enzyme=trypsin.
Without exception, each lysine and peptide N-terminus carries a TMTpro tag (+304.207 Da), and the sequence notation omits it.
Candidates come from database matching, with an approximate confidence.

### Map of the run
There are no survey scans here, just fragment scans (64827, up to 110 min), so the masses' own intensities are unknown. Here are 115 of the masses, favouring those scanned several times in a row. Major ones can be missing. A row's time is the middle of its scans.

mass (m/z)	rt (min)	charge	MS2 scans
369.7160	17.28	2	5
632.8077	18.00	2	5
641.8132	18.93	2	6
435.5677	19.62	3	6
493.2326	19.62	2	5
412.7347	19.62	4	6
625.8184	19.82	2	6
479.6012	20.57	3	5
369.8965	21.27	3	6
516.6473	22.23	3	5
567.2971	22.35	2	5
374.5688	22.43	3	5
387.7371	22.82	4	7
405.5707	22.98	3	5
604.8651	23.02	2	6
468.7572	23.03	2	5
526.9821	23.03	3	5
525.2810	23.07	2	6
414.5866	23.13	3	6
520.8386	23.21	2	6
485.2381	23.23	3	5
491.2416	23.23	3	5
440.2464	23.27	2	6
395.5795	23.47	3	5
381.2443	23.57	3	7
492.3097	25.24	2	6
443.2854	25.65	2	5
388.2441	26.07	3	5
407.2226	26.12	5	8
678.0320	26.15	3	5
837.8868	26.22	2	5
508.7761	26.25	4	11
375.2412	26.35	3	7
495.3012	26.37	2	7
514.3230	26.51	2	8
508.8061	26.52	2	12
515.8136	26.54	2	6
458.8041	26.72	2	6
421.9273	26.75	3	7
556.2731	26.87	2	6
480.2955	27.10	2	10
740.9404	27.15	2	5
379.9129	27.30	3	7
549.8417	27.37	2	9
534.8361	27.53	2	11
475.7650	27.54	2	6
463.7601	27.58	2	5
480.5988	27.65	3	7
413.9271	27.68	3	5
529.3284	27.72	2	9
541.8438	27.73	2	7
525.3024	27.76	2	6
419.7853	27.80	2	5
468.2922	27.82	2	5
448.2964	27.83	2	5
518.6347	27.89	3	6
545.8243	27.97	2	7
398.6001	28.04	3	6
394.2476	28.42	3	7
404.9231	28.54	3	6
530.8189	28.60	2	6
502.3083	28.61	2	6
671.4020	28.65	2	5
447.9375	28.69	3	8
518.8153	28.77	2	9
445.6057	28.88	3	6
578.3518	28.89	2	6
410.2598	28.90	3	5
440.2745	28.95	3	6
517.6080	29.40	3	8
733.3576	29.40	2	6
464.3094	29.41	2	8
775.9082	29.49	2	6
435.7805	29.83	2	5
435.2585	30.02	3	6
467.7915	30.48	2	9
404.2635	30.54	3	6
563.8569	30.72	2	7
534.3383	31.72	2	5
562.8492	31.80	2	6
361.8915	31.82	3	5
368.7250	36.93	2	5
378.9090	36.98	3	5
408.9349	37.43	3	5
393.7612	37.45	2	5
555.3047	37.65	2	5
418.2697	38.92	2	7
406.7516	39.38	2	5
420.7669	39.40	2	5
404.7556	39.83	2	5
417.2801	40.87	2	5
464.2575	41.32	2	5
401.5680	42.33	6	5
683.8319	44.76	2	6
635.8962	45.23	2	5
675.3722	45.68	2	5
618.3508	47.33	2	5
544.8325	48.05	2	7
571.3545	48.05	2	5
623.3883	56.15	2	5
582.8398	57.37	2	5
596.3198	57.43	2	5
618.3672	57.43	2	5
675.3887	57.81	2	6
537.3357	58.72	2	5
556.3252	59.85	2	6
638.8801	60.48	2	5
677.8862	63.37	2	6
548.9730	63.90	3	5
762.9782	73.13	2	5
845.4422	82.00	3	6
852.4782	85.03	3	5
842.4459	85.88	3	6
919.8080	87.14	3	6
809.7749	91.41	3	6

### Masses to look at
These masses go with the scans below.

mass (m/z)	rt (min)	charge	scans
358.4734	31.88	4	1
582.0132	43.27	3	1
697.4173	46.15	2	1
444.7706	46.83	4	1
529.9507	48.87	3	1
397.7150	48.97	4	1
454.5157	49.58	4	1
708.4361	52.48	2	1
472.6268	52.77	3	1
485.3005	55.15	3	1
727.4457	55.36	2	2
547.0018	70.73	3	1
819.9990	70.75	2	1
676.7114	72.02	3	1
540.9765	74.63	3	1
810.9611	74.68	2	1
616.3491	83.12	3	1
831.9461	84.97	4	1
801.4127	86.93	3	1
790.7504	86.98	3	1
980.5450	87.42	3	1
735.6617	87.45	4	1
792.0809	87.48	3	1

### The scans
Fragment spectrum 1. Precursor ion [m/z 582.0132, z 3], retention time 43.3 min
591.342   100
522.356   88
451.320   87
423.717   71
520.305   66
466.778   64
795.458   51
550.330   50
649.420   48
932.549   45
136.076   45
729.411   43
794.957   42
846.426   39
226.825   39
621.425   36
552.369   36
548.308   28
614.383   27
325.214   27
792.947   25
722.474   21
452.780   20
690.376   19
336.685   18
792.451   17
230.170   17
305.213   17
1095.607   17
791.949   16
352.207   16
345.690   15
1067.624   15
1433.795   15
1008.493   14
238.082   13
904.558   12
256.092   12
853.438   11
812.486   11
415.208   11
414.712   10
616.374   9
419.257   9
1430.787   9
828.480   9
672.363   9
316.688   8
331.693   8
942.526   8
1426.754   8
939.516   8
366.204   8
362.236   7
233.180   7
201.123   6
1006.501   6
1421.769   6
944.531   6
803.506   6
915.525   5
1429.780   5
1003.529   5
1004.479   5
Top hit: RTAVAEYPTK, secure, 99%
Peak assignments:
- y_1, 451.320
- b_6++, 466.778
- y_4-NH3, 795.458
- y_3, 649.420
- b_6, 932.549
- imm Y, 136.076
- y_2, 552.369
- b_7++, 548.308
- y_3++, 325.214
- cleaved tag, 305.213
- b_7, 1095.607
- a_7, 1067.624
- a_6, 904.558
- y_4, 812.486
- b_3-NH3, 616.374
- b_5, 803.506
- b_6-NH3, 915.525

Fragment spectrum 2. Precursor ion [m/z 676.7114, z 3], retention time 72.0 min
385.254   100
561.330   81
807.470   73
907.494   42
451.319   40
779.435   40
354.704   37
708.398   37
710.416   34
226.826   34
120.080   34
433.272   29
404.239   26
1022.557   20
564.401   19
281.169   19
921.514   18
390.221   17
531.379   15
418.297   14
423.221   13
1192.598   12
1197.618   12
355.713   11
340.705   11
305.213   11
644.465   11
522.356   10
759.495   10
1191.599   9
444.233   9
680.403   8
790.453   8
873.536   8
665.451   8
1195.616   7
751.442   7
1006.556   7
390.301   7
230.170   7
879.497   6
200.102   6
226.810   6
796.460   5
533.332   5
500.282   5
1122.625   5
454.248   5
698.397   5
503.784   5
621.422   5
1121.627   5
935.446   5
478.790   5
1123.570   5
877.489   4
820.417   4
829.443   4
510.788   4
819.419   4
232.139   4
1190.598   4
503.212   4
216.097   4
Top hit: QQFAQVTNPPIDPLR, secure, 99%
Peak assignments:
- y_3, 385.254
- b_2, 561.330
- y_7, 807.470
- b_5, 907.494
- b_4, 779.435
- b_3, 708.398
- y_6, 710.416
- imm F, 120.080
- b_1, 433.272
- y_7++, 404.239
- y_9, 1022.557
- y_8, 921.514
- internal-PPID, 423.221
- y_6++, 355.713
- cleaved tag, 305.213
- a_3, 680.403
- a_4, 751.442
- b_6, 1006.556
- a_5, 879.497
- internal-AQ, 200.102
- a_2, 533.332
- y_4, 500.282
- y_10 M+1, 1122.625
- y_10, 1121.627
- internal-TN, 216.097

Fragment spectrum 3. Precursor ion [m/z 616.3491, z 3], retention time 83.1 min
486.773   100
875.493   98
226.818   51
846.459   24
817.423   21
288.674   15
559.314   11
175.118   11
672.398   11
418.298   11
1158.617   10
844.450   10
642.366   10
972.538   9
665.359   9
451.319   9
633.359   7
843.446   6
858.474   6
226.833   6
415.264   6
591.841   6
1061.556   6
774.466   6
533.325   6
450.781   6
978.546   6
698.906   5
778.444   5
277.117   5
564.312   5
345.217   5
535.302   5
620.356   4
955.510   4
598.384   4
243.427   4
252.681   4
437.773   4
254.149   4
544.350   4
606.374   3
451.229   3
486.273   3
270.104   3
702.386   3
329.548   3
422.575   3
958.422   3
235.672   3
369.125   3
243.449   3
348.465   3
Top hit: RDLPADPLTLFER, secure, 99%
Peak assignments:
- b_6++, 486.773
- y_7, 875.493
- b_2++, 288.674
- b_2-NH3, 559.314
- y_1, 175.118
- b_3-NH3, 672.398
- y_10, 1158.617
- b_9++, 642.366
- b_6, 972.538
- y_5, 665.359
- b_9-H2O++, 633.359
- y_7-NH3, 858.474
- b_8++, 591.841
- y_9, 1061.556
- b_10++, 698.906
- y_6, 778.444
- internal-FE, 277.117
- y_4, 564.312
- b_3++, 345.217
- b_7++, 535.302
- b_6-NH3, 955.510
- y_3, 451.229

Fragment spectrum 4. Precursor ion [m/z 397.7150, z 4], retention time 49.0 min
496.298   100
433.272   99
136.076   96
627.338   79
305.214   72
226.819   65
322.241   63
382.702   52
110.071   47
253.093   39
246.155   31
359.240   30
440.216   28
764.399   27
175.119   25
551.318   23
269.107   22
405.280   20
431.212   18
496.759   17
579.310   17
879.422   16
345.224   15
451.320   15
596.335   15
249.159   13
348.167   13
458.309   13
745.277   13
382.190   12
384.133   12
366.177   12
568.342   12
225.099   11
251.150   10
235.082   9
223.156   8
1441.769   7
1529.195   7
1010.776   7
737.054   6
Top hit: QYLDHMHIAR, secure, 99%
Peak assignments:
- y_4, 496.298
- b_1, 433.272
- imm Y, 136.076
- y_5, 627.338
- cleaved tag, 305.214
- y_6++, 382.702
- imm H, 110.071
- internal-DH, 253.093
- y_2, 246.155
- y_3, 359.240
- y_7++, 440.216
- y_6, 764.399
- y_1, 175.119
- internal-HM, 269.107
- a_1, 405.280
- y_7-H2O++, 431.212
- y_8++, 496.759
- b_2-NH3, 579.310
- y_7, 879.422
- b_2, 596.335
- internal-MHI, 382.190
- internal-DHM, 384.133
- internal-LDH, 366.177
- a_2, 568.342
- internal-DH-CO, 225.099
- internal-HI, 251.150
- internal-HI-CO, 223.156

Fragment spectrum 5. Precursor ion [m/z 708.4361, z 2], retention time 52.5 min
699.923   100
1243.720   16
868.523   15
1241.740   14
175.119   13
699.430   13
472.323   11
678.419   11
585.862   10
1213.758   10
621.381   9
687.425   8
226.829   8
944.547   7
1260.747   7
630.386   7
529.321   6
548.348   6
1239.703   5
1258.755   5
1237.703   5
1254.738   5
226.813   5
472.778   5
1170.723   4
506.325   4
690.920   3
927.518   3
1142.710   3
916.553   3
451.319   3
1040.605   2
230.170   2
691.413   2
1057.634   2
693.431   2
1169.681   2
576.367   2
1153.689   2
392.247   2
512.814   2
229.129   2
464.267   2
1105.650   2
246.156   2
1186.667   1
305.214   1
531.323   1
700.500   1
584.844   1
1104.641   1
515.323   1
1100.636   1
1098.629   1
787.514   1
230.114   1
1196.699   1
Top hit: SRPAVELLAR, secure, 99%
Peak assignments:
- precursor-NH3++, 699.923
- y_8, 868.523
- b_9, 1241.740
- y_1, 175.119
- precursor-H2O++, 699.430
- y_4, 472.323
- b_8++, 585.862
- a_9, 1213.758
- b_9++, 621.381
- b_6, 944.547
- b_7++, 529.321
- b_2, 548.348
- b_6++, 472.778
- b_8, 1170.723
- b_6-NH3, 927.518
- a_6, 916.553
- b_7-NH3, 1040.605
- b_7, 1057.634
- b_8-NH3, 1153.689
- b_1, 392.247
- y_9++, 512.814
- y_2-NH3, 229.129
- b_6-NH3++, 464.267
- y_2, 246.156
- cleaved tag, 305.214
- b_2-NH3, 531.323

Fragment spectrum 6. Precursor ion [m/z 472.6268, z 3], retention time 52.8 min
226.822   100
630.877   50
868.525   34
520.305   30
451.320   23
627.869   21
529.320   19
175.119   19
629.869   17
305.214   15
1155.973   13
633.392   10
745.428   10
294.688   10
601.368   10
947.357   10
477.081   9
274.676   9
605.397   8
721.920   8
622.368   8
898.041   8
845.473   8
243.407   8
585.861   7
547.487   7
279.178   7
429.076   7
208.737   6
Same neutral mass as scan 5, in a different charge state and at about the same time. Recurring here: that scan's b_7++, b_8++, y_1 and y_8.
Top hit: SRPAVELLAR, secure, 98%
Peak assignments:
- y_8, 868.525
- b_7++, 529.320
- y_1, 175.119
- cleaved tag, 305.214
- y_5, 601.368
- b_2++, 274.676
- b_8++, 585.861

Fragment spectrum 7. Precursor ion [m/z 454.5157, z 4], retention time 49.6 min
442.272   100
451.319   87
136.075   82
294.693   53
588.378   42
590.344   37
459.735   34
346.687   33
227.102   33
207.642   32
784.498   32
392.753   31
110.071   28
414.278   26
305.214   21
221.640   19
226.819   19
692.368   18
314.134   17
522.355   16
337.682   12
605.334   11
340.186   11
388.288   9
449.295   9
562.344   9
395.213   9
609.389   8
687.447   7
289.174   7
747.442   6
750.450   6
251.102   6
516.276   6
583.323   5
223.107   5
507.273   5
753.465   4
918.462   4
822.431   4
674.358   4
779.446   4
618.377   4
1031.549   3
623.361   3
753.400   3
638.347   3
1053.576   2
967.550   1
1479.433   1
Top hit: HYSPEIPVHK, secure, 99%
Peak assignments:
- b_1, 442.272
- y_1, 451.319
- imm Y, 136.075
- y_2++, 294.693
- y_2, 588.378
- b_5++, 459.735
- b_3++, 346.687
- internal-PE, 227.102
- y_4, 784.498
- y_4++, 392.753
- imm H, 110.071
- a_1, 414.278
- cleaved tag, 305.214
- b_1++, 221.640
- b_3, 692.368
- internal-SPE, 314.134
- b_3-H2O++, 337.682
- b_2, 605.334
- internal-PEI, 340.186
- y_5++, 449.295
- y_7++, 562.344
- b_4++, 395.213
- y_3, 687.447
- internal-YS, 251.102
- b_6++, 516.276
- internal-YS-CO, 223.107
- b_6-H2O++, 507.273
- b_5, 918.462
- b_3-H2O, 674.358
- b_6, 1031.549

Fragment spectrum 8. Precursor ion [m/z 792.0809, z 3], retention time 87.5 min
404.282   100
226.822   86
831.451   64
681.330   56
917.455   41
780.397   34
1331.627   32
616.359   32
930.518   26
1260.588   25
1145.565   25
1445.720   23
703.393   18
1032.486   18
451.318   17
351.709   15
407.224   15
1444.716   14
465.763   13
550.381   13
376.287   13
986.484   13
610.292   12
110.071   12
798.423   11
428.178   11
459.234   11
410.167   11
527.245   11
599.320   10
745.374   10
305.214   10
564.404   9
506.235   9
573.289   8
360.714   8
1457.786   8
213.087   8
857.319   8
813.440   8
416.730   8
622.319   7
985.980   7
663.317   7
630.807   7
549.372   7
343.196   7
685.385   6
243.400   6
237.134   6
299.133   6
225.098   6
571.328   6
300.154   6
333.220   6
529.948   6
Top hit: VPDSQVLADLDHVASW(+3.99)ASR, probable, 85%
Peak assignments:
- b_1, 404.282
- b_5, 831.451
- y_6, 681.330
- y_8, 917.455
- y_7, 780.397
- y_12, 1331.627
- b_3, 616.359
- b_6, 930.518
- y_11, 1260.588
- y_10, 1145.565
- y_13 M+1, 1445.720
- b_4, 703.393
- y_9, 1032.486
- y_13, 1444.716
- a_1, 376.287
- y_18++ M+1, 986.484
- y_5, 610.292
- imm H, 110.071
- internal-PDSQ, 428.178
- y_8++, 459.234
- internal-PDSQV, 527.245
- cleaved tag, 305.214
- y_4-NH3, 506.235
- y_10++, 573.289
- b_11, 1457.786
- internal-PD, 213.087
- b_5-H2O, 813.440
- y_18++, 985.980
- y_6-H2O, 663.317
- y_11++, 630.807
- b_4-H2O, 685.385
- internal-HV, 237.134
- internal-LAD, 300.154

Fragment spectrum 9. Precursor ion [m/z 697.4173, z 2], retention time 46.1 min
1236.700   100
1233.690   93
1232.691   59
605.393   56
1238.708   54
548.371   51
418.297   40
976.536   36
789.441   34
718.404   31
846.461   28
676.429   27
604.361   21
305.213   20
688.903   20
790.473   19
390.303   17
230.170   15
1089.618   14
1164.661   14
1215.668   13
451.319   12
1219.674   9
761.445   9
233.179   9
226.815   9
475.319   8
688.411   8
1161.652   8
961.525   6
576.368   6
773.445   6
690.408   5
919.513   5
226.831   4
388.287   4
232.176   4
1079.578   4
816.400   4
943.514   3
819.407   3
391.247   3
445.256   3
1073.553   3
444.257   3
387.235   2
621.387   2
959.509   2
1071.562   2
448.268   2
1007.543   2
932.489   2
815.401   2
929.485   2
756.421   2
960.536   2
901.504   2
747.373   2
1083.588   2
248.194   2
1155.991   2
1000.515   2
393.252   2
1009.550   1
Top hit: LGENAGPK, secure, 99%
Peak assignments:
- y_3, 605.393
- y_2, 548.371
- b_1, 418.297
- y_7, 976.536
- b_5, 789.441
- b_4, 718.404
- b_6, 846.461
- y_4, 676.429
- b_3, 604.361
- cleaved tag, 305.213
- precursor-NH3++, 688.903
- y_5, 790.473
- a_1, 390.303
- y_1, 451.319
- a_5, 761.445
- b_2, 475.319
- precursor-H2O++, 688.411
- a_3, 576.368
- y_5-NH3, 773.445
- a_4, 690.408
- y_6, 919.513
- b_7, 943.514
- y_7-NH3, 959.509
- y_6-H2O, 901.504

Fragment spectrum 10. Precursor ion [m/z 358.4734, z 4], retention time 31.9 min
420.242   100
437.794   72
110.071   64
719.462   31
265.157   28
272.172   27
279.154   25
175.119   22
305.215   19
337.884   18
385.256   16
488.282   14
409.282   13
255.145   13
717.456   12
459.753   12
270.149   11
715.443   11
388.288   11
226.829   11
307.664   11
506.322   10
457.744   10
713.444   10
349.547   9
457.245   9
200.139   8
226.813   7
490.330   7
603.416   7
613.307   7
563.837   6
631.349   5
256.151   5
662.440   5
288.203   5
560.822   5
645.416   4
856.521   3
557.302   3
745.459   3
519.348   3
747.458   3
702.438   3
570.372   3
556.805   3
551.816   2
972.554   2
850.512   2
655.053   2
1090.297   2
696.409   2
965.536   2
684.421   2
Top hit: DHGKLPR, secure, 99%
Peak assignments:
- b_1, 420.242
- y_5++, 437.794
- imm H, 110.071
- y_2, 272.172
- b_2++, 279.154
- y_1, 175.119
- cleaved tag, 305.215
- y_6+++, 337.884
- y_3, 385.256
- y_4++, 409.282
- y_2-NH3, 255.145
- b_2-H2O++, 270.149
- b_3++, 307.664
- y_6++, 506.322
- b_4+++, 349.547
- internal-GK, 490.330
- internal-GKL, 603.416
- b_2, 557.302

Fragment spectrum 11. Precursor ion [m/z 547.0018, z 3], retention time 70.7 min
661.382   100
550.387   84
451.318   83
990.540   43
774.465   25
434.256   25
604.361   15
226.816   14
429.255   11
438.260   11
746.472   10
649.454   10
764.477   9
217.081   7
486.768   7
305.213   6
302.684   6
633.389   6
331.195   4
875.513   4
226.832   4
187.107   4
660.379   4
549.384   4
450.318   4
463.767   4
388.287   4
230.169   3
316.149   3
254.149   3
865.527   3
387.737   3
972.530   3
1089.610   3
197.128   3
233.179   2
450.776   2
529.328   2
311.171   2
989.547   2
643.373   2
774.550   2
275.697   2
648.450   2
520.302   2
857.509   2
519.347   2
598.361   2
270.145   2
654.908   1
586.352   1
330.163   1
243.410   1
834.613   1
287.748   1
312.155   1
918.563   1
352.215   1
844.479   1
Top hit: EIGGLTDVVK, secure, 99%
Peak assignments:
- b_4, 661.382
- y_2, 550.387
- y_1, 451.318
- b_7, 990.540
- b_5, 774.465
- b_1, 434.256
- b_3, 604.361
- y_4-H2O, 746.472
- y_3, 649.454
- y_4, 764.477
- internal-TD, 217.081
- cleaved tag, 305.213
- a_4, 633.389
- b_6, 875.513
- internal-TDV, 316.149
- y_5, 865.527
- b_7-H2O, 972.530
- b_8, 1089.610
- b_2-H2O, 529.328
- b_4-H2O, 643.373
- y_2++, 275.697
- b_6-H2O, 857.509
- a_2, 519.347
- b_3-H2O, 586.352
- internal-LTD, 330.163
- internal-LTD-H2O, 312.155

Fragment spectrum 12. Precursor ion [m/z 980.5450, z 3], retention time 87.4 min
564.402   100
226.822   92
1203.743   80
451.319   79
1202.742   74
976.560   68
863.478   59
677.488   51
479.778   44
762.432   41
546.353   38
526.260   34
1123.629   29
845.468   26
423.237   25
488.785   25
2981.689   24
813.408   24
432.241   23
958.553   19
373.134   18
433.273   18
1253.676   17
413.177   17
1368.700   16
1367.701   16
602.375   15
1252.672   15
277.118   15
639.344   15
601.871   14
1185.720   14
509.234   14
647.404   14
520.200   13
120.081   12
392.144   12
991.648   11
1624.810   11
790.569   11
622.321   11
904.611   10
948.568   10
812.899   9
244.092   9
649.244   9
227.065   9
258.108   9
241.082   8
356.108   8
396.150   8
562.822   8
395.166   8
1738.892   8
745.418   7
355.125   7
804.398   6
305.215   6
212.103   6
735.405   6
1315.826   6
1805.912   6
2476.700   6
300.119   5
Top hit: GAITDTLFEDQEIPNSNLILK, secure, 99%
Peak assignments:
- y_2, 564.402
- y_8 M+1, 1203.743
- y_1, 451.319
- y_8, 1202.742
- b_7, 976.560
- b_6, 863.478
- y_3, 677.488
- b_5, 762.432
- b_3, 546.353
- internal-PNSNL, 526.260
- b_8, 1123.629
- b_6-H2O, 845.468
- b_7-H2O, 958.553
- internal-EDQ, 373.134
- b_2, 433.273
- b_9 M+1, 1253.676
- internal-PNSN, 413.177
- b_10 M+1, 1368.700
- b_10, 1367.701
- y_8++ M+1, 602.375
- b_9, 1252.672
- internal-FE, 277.118
- internal-PNSNLI, 639.344
- y_8++, 601.871
- y_8-NH3, 1185.720
- b_4, 647.404
- internal-FEDQ, 520.200
- imm F, 120.081
- internal-FED, 392.144
- y_6, 991.648
- b_12, 1624.810
- y_4, 790.569
- y_5, 904.611
- a_7, 948.568
- internal-DQ, 244.092
- internal-QE, 258.108
- internal-EDQ-H2O, 355.125
- cleaved tag, 305.215
- internal-PN, 212.103
- y_9, 1315.826

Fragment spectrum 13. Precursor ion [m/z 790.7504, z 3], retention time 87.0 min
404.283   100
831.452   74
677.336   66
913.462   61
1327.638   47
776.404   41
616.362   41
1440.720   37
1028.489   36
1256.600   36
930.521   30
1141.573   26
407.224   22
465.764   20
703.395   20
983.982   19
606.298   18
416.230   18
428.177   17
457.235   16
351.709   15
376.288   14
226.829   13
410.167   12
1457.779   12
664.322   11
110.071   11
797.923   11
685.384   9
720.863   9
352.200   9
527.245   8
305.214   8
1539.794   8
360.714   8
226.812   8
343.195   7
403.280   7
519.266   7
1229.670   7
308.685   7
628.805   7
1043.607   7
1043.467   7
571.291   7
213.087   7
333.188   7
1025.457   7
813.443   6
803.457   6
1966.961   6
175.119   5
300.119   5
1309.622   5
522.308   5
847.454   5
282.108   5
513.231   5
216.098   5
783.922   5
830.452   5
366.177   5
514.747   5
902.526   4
Relative to scan 8, the neutral mass is about 3.99 Da lighter. Recurring here: that scan's b_1, b_3, b_4, b_5, b_6 and b_11. Moved by the same mass, divided by the ion's charge: that scan's y_5 to 606.298, y_6 to 677.336, y_7 to 776.404, y_8 to 913.462, y_8++ to 457.235.
Top hit: VPDSQVLADLDHVASWASR, secure, 99%
Peak assignments:
- b_1, 404.283
- b_5, 831.452
- y_6, 677.336
- y_8, 913.462
- y_12, 1327.638
- y_7, 776.404
- b_3, 616.362
- y_13, 1440.720
- y_9, 1028.489
- y_11, 1256.600
- b_6, 930.521
- y_10, 1141.573
- b_4, 703.395
- y_18++, 983.982
- y_5, 606.298
- internal-PDSQ, 428.177
- y_8++, 457.235
- a_1, 376.288
- b_11, 1457.779
- y_12++, 664.322
- imm H, 110.071
- b_12++, 797.923
- b_4-H2O, 685.384
- y_13++, 720.863
- internal-PDSQV, 527.245
- cleaved tag, 305.214
- y_14, 1539.794
- y_4, 519.266
- b_9, 1229.670
- y_11++, 628.805
- b_7, 1043.607
- y_10++, 571.291
- internal-PD, 213.087
- y_3, 333.188
- b_5-H2O, 813.443
- a_5, 803.457
- y_18, 1966.961
- y_1, 175.119
- internal-PDS, 300.119
- y_12-H2O, 1309.622
- b_13++, 847.454
- internal-PDS-H2O, 282.108
- internal-SQ, 216.098
- internal-LDH, 366.177
- y_9++, 514.747
- a_6, 902.526

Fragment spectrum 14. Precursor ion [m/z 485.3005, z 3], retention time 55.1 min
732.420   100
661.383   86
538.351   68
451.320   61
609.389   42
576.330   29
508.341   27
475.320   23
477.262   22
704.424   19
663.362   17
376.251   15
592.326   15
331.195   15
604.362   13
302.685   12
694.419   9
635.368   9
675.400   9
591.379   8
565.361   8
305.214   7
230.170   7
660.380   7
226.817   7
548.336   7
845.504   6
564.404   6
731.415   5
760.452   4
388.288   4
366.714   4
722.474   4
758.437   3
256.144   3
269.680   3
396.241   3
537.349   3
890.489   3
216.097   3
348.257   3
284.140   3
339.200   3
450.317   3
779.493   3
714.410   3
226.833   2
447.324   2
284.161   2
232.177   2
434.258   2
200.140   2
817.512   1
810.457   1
Top hit: AVEGALASK, secure, 99%
Peak assignments:
- b_5, 732.420
- b_4, 661.383
- y_2, 538.351
- y_1, 451.320
- y_3, 609.389
- b_2, 475.320
- a_5, 704.424
- b_1, 376.251
- b_3, 604.362
- y_3-H2O, 591.379
- cleaved tag, 305.214
- b_6, 845.504
- y_4, 722.474
- y_2++, 269.680
- a_1, 348.257
- b_5-H2O, 714.410
- a_2, 447.324
- a_6, 817.512

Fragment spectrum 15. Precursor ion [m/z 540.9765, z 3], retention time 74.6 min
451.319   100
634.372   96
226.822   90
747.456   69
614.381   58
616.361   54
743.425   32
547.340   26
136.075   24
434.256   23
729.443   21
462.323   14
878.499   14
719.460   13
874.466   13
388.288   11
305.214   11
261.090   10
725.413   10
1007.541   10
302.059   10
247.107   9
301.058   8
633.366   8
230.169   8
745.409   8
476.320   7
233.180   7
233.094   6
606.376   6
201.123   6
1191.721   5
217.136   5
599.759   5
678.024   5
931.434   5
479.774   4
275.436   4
Top hit: ELSLMEYK, secure, 99%
Peak assignments:
- y_1, 451.319
- b_3, 634.372
- b_4, 747.456
- y_2, 614.381
- b_3-H2O, 616.361
- y_3, 743.425
- b_2, 547.340
- imm Y, 136.075
- b_1, 434.256
- b_4-H2O, 729.443
- b_5, 878.499
- a_4, 719.460
- y_4, 874.466
- cleaved tag, 305.214
- internal-ME, 261.090
- y_3-H2O, 725.413
- b_6, 1007.541
- internal-ME-CO, 233.094
- a_3, 606.376
- internal-LS, 201.123

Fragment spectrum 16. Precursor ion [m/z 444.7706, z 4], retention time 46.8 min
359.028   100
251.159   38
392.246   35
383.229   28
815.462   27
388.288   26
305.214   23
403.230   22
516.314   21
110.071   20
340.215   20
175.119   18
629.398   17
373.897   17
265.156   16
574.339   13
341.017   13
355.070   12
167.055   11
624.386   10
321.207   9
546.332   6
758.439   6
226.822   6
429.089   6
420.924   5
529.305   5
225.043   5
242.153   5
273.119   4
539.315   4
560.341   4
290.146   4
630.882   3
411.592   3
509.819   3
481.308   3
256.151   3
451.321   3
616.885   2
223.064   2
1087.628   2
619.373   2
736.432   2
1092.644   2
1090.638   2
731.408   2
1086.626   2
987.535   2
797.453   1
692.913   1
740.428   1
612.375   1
Top hit: SHKGELILDR, secure, 99%
Peak assignments:
- b_1, 392.246
- b_5+++, 383.229
- y_7, 815.462
- cleaved tag, 305.214
- y_3, 403.230
- y_4, 516.314
- imm H, 110.071
- b_4+++, 340.215
- y_1, 175.119
- y_5, 629.398
- b_2++, 265.156
- b_5++, 574.339
- y_8++, 624.386
- b_3+++, 321.207
- y_6, 758.439
- b_6+++, 420.924
- b_2, 529.305
- y_2-NH3, 273.119
- y_2, 290.146
- b_6++, 630.882
- b_4++, 509.819
- b_3++, 481.308
- b_2-H2O++, 256.151
- internal-KGE, 619.373
- y_7-H2O, 797.453
- y_9++, 692.913
- y_6-H2O, 740.428
- y_5-NH3, 612.375

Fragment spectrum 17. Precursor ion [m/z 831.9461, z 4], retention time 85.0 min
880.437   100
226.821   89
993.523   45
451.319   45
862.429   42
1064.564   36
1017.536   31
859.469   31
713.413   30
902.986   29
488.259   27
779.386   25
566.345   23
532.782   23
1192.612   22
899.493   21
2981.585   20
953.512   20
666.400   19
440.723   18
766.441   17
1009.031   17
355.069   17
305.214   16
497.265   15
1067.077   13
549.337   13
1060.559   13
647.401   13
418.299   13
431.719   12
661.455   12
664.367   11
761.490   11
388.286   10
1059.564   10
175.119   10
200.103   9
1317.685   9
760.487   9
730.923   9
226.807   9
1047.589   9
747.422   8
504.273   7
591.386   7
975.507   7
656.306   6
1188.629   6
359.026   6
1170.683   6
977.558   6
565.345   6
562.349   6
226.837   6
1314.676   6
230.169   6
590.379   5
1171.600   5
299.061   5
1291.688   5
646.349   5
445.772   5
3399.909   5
Top hit: LMDDTIAQVQTSGEAEKWFDK, secure, 99%
Peak assignments:
- b_5, 880.437
- b_6, 993.523
- y_1, 451.319
- b_5-H2O, 862.429
- b_7, 1064.564
- y_12++, 1017.536
- y_9++, 859.469
- y_3, 713.413
- y_10++, 902.986
- b_4, 779.386
- y_2, 566.345
- b_8, 1192.612
- y_4, 899.493
- y_11++, 953.512
- y_5++, 666.400
- y_7++, 766.441
- y_12-NH3++, 1009.031
- cleaved tag, 305.214
- y_13++, 1067.077
- b_2, 549.337
- b_1, 418.299
- b_3, 664.367
- internal-AQ, 200.103
- y_6++, 730.923
- b_6-H2O, 975.507
- internal-EK, 562.349
- b_9, 1291.688
- b_3-H2O, 646.349
Further peaks fit a co-eluting peptide: TLAGLESSIQQGQQQLSELR [z=3] - y_1 175.119, y_4 504.273, b_3 590.379, b_4 647.401, b_5 760.487, y_11 1314.676

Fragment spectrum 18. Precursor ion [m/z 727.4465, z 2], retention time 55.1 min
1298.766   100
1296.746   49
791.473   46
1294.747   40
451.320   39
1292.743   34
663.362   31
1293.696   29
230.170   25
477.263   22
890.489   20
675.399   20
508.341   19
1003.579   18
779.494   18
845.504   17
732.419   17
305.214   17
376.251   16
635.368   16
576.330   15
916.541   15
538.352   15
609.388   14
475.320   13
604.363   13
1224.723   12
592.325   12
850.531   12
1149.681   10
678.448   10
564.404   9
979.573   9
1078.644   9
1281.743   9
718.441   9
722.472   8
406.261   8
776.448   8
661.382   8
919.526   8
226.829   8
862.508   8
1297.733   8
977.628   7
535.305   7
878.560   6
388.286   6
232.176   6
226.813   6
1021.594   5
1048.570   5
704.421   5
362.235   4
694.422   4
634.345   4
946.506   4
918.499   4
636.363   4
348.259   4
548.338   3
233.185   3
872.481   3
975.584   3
Same neutral mass as scan 14, at another charge and at about the same time. Recurring here: scan 14's b_3, b_4, b_5, b_6, y_1, y_2, y_3 and y_4.
Top hit: AVEGALASK, secure, 99%
Peak assignments:
- y_1, 451.320
- b_8, 1003.579
- b_6, 845.504
- b_5, 732.419
- cleaved tag, 305.214
- b_1, 376.251
- b_7, 916.541
- y_2, 538.352
- y_3, 609.388
- b_2, 475.320
- b_3, 604.363
- y_6, 850.531
- y_7, 979.573
- y_8, 1078.644
- precursor-H2O++, 718.441
- y_4, 722.472
- b_4, 661.382
- a_5, 704.421
- a_1, 348.259
- a_8, 975.584
Further peaks fit a co-eluting peptide: TEGAPWGK [z=2] - y_2 508.341, b_2 535.305, b_3 592.325, b_4 663.362, y_3 694.422, y_4 791.473, y_5 862.508, y_6 919.526, y_7 1048.570

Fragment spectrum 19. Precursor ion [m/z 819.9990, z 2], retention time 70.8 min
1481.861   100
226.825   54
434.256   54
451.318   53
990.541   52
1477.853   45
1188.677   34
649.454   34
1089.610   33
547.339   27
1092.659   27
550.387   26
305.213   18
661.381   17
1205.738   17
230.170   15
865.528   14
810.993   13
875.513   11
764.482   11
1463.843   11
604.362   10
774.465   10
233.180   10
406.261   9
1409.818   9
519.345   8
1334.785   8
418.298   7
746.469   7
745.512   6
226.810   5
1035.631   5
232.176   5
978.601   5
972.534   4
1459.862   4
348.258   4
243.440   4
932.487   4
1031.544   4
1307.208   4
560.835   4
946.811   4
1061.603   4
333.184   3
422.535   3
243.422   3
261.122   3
The same neutral mass as scan 11, in a different charge state and at about the same time. The peaks in common include that scan's b_6, b_7, b_8, y_1, y_2, y_3, y_4 and y_5.
Top hit: EIGGLTDVVK, secure, 99%
Peak assignments:
- b_1, 434.256
- y_1, 451.318
- b_7, 990.541
- b_9, 1188.677
- y_3, 649.454
- b_8, 1089.610
- b_2, 547.339
- y_8, 1092.659
- y_2, 550.387
- cleaved tag, 305.213
- b_4, 661.381
- y_9, 1205.738
- y_5, 865.528
- precursor-H2O++, 810.993
- b_6, 875.513
- y_4, 764.482
- b_3, 604.362
- b_5, 774.465
- a_1, 406.261
- a_2, 519.345
- y_4-H2O, 746.469
- y_7, 1035.631
- b_7-H2O, 972.534

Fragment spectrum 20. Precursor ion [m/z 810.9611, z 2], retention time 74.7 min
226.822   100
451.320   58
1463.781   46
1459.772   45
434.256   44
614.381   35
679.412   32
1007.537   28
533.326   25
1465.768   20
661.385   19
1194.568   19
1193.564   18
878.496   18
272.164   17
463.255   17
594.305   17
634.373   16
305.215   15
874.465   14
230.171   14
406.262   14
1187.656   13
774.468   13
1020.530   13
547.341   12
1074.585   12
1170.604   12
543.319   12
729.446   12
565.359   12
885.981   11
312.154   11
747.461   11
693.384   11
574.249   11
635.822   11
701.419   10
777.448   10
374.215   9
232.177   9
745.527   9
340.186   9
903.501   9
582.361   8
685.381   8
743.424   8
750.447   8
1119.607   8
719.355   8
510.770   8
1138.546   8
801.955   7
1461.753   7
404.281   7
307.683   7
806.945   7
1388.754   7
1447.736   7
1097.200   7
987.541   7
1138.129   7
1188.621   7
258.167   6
The same neutral mass as scan 15, at another charge and at about the same time. Shared peaks include scan 15's b_3, b_4, b_5, b_6, y_1, y_2, y_3 and y_4.
Top hit: ELSLMEYK, secure, 99%
Peak assignments:
- y_1, 451.320
- b_1, 434.256
- y_2, 614.381
- b_6, 1007.537
- b_5, 878.496
- b_3, 634.373
- cleaved tag, 305.215
- y_4, 874.465
- a_1, 406.262
- y_7, 1187.656
- b_2, 547.341
- y_6, 1074.585
- b_7, 1170.604
- b_4-H2O, 729.446
- b_4, 747.461
- y_3, 743.424
- precursor-H2O++, 801.955
- y_5, 987.541

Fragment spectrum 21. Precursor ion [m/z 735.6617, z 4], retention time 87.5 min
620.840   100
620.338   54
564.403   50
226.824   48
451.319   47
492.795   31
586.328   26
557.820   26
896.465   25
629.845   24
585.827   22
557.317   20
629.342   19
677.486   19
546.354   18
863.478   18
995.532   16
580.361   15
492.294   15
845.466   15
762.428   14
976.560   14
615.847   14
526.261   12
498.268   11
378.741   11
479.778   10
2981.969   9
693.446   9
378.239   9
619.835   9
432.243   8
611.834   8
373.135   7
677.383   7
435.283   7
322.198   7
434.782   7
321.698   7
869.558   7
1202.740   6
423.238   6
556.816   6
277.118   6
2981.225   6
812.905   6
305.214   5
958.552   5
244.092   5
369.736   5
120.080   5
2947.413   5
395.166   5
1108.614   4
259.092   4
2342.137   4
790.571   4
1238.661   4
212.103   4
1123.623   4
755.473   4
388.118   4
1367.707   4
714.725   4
Same neutral mass as scan 12, in a different charge state and at about the same time. Shared peaks include scan 12's b_7, b_8, b_10, y_1, y_2, y_3, y_4 and y_8.
Top hit: GAITDTLFEDQEIPNSNLILK, secure, 98%
Peak assignments:
- y_2, 564.403
- y_1, 451.319
- y_3, 677.486
- b_3, 546.354
- b_6, 863.478
- b_6-H2O, 845.466
- b_5, 762.428
- b_7, 976.560
- internal-PNSNL, 526.261
- internal-EDQ, 373.135
- y_8, 1202.740
- cleaved tag, 305.214
- b_7-H2O, 958.552
- imm F, 120.080
- y_4, 790.571
- b_8, 1123.623
- b_10, 1367.707

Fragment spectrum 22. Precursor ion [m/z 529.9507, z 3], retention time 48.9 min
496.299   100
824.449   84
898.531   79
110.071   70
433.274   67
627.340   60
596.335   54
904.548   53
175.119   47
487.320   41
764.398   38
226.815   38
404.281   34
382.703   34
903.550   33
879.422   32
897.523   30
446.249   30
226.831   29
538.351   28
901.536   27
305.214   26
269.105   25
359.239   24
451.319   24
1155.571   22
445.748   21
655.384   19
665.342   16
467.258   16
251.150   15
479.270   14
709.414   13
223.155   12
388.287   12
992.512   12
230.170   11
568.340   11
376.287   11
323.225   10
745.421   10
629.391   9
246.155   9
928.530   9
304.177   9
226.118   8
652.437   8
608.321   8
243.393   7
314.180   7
Same neutral mass as scan 4, in a different charge state and at about the same time. The peaks in common include that scan's y_1, y_2, y_3, y_4, y_5, y_6, y_6++ and y_7.
Top hit: QYLDHMHIAR, secure, 99%
Peak assignments:
- y_4, 496.299
- b_4, 824.449
- imm H, 110.071
- b_1, 433.274
- y_5, 627.340
- b_2, 596.335
- y_1, 175.119
- y_6, 764.398
- y_6++, 382.703
- y_7, 879.422
- cleaved tag, 305.214
- internal-HM, 269.105
- y_3, 359.239
- y_9, 1155.571
- internal-HI, 251.150
- y_4-NH3, 479.270
- b_3, 709.414
- internal-HI-CO, 223.155
- y_8, 992.512
- a_2, 568.340
- y_2, 246.155

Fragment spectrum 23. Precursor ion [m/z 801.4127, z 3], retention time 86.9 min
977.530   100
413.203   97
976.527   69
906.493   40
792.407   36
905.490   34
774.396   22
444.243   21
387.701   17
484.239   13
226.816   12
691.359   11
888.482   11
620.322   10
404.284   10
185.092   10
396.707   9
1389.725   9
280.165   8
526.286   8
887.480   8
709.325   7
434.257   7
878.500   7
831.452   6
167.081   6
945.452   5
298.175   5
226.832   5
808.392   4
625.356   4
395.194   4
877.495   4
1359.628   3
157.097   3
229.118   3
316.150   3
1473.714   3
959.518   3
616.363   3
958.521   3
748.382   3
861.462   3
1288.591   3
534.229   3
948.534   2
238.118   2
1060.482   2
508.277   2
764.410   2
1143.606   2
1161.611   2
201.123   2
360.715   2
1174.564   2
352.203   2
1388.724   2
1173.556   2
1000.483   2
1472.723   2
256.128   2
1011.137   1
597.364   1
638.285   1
Top hit: VPDSQVLADLDHVASW(+31.99)ASR, outside chance, 35%
Peak assignments:
- b_1, 404.284
- y_6, 709.325
- b_5, 831.452
- y_8, 945.452
- y_7, 808.392
- y_12, 1359.628
- b_3, 616.363
- y_11, 1288.591
- y_4-NH3, 534.229
- y_9, 1060.482
- y_10 M+1, 1174.564
- y_10, 1173.556
- y_13, 1472.723
- y_5, 638.285

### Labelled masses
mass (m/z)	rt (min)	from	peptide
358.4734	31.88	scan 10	DHGKLPR
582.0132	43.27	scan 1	RTAVAEYPTK
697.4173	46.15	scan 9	LGENAGPK
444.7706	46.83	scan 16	SHKGELILDR
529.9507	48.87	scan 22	QYLDHMHIAR
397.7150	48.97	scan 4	QYLDHMHIAR
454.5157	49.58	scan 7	HYSPEIPVHK
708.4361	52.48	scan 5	SRPAVELLAR
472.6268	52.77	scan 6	SRPAVELLAR
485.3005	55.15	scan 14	AVEGALASK
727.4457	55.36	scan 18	AVEGALASK
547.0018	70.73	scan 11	EIGGLTDVVK
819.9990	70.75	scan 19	EIGGLTDVVK
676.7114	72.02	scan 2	QQFAQVTNPPIDPLR
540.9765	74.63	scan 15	ELSLMEYK
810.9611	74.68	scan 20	ELSLMEYK
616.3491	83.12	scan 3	RDLPADPLTLFER
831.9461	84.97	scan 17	LMDDTIAQVQTSGEAEKWFDK
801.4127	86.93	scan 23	VPDSQVLADLDHVASW(+31.99)ASR (only a guess)
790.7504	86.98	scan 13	VPDSQVLADLDHVASWASR
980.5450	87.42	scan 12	GAITDTLFEDQEIPNSNLILK
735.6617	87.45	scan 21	GAITDTLFEDQEIPNSNLILK
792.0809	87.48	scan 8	VPDSQVLADLDHVASW(+3.99)ASR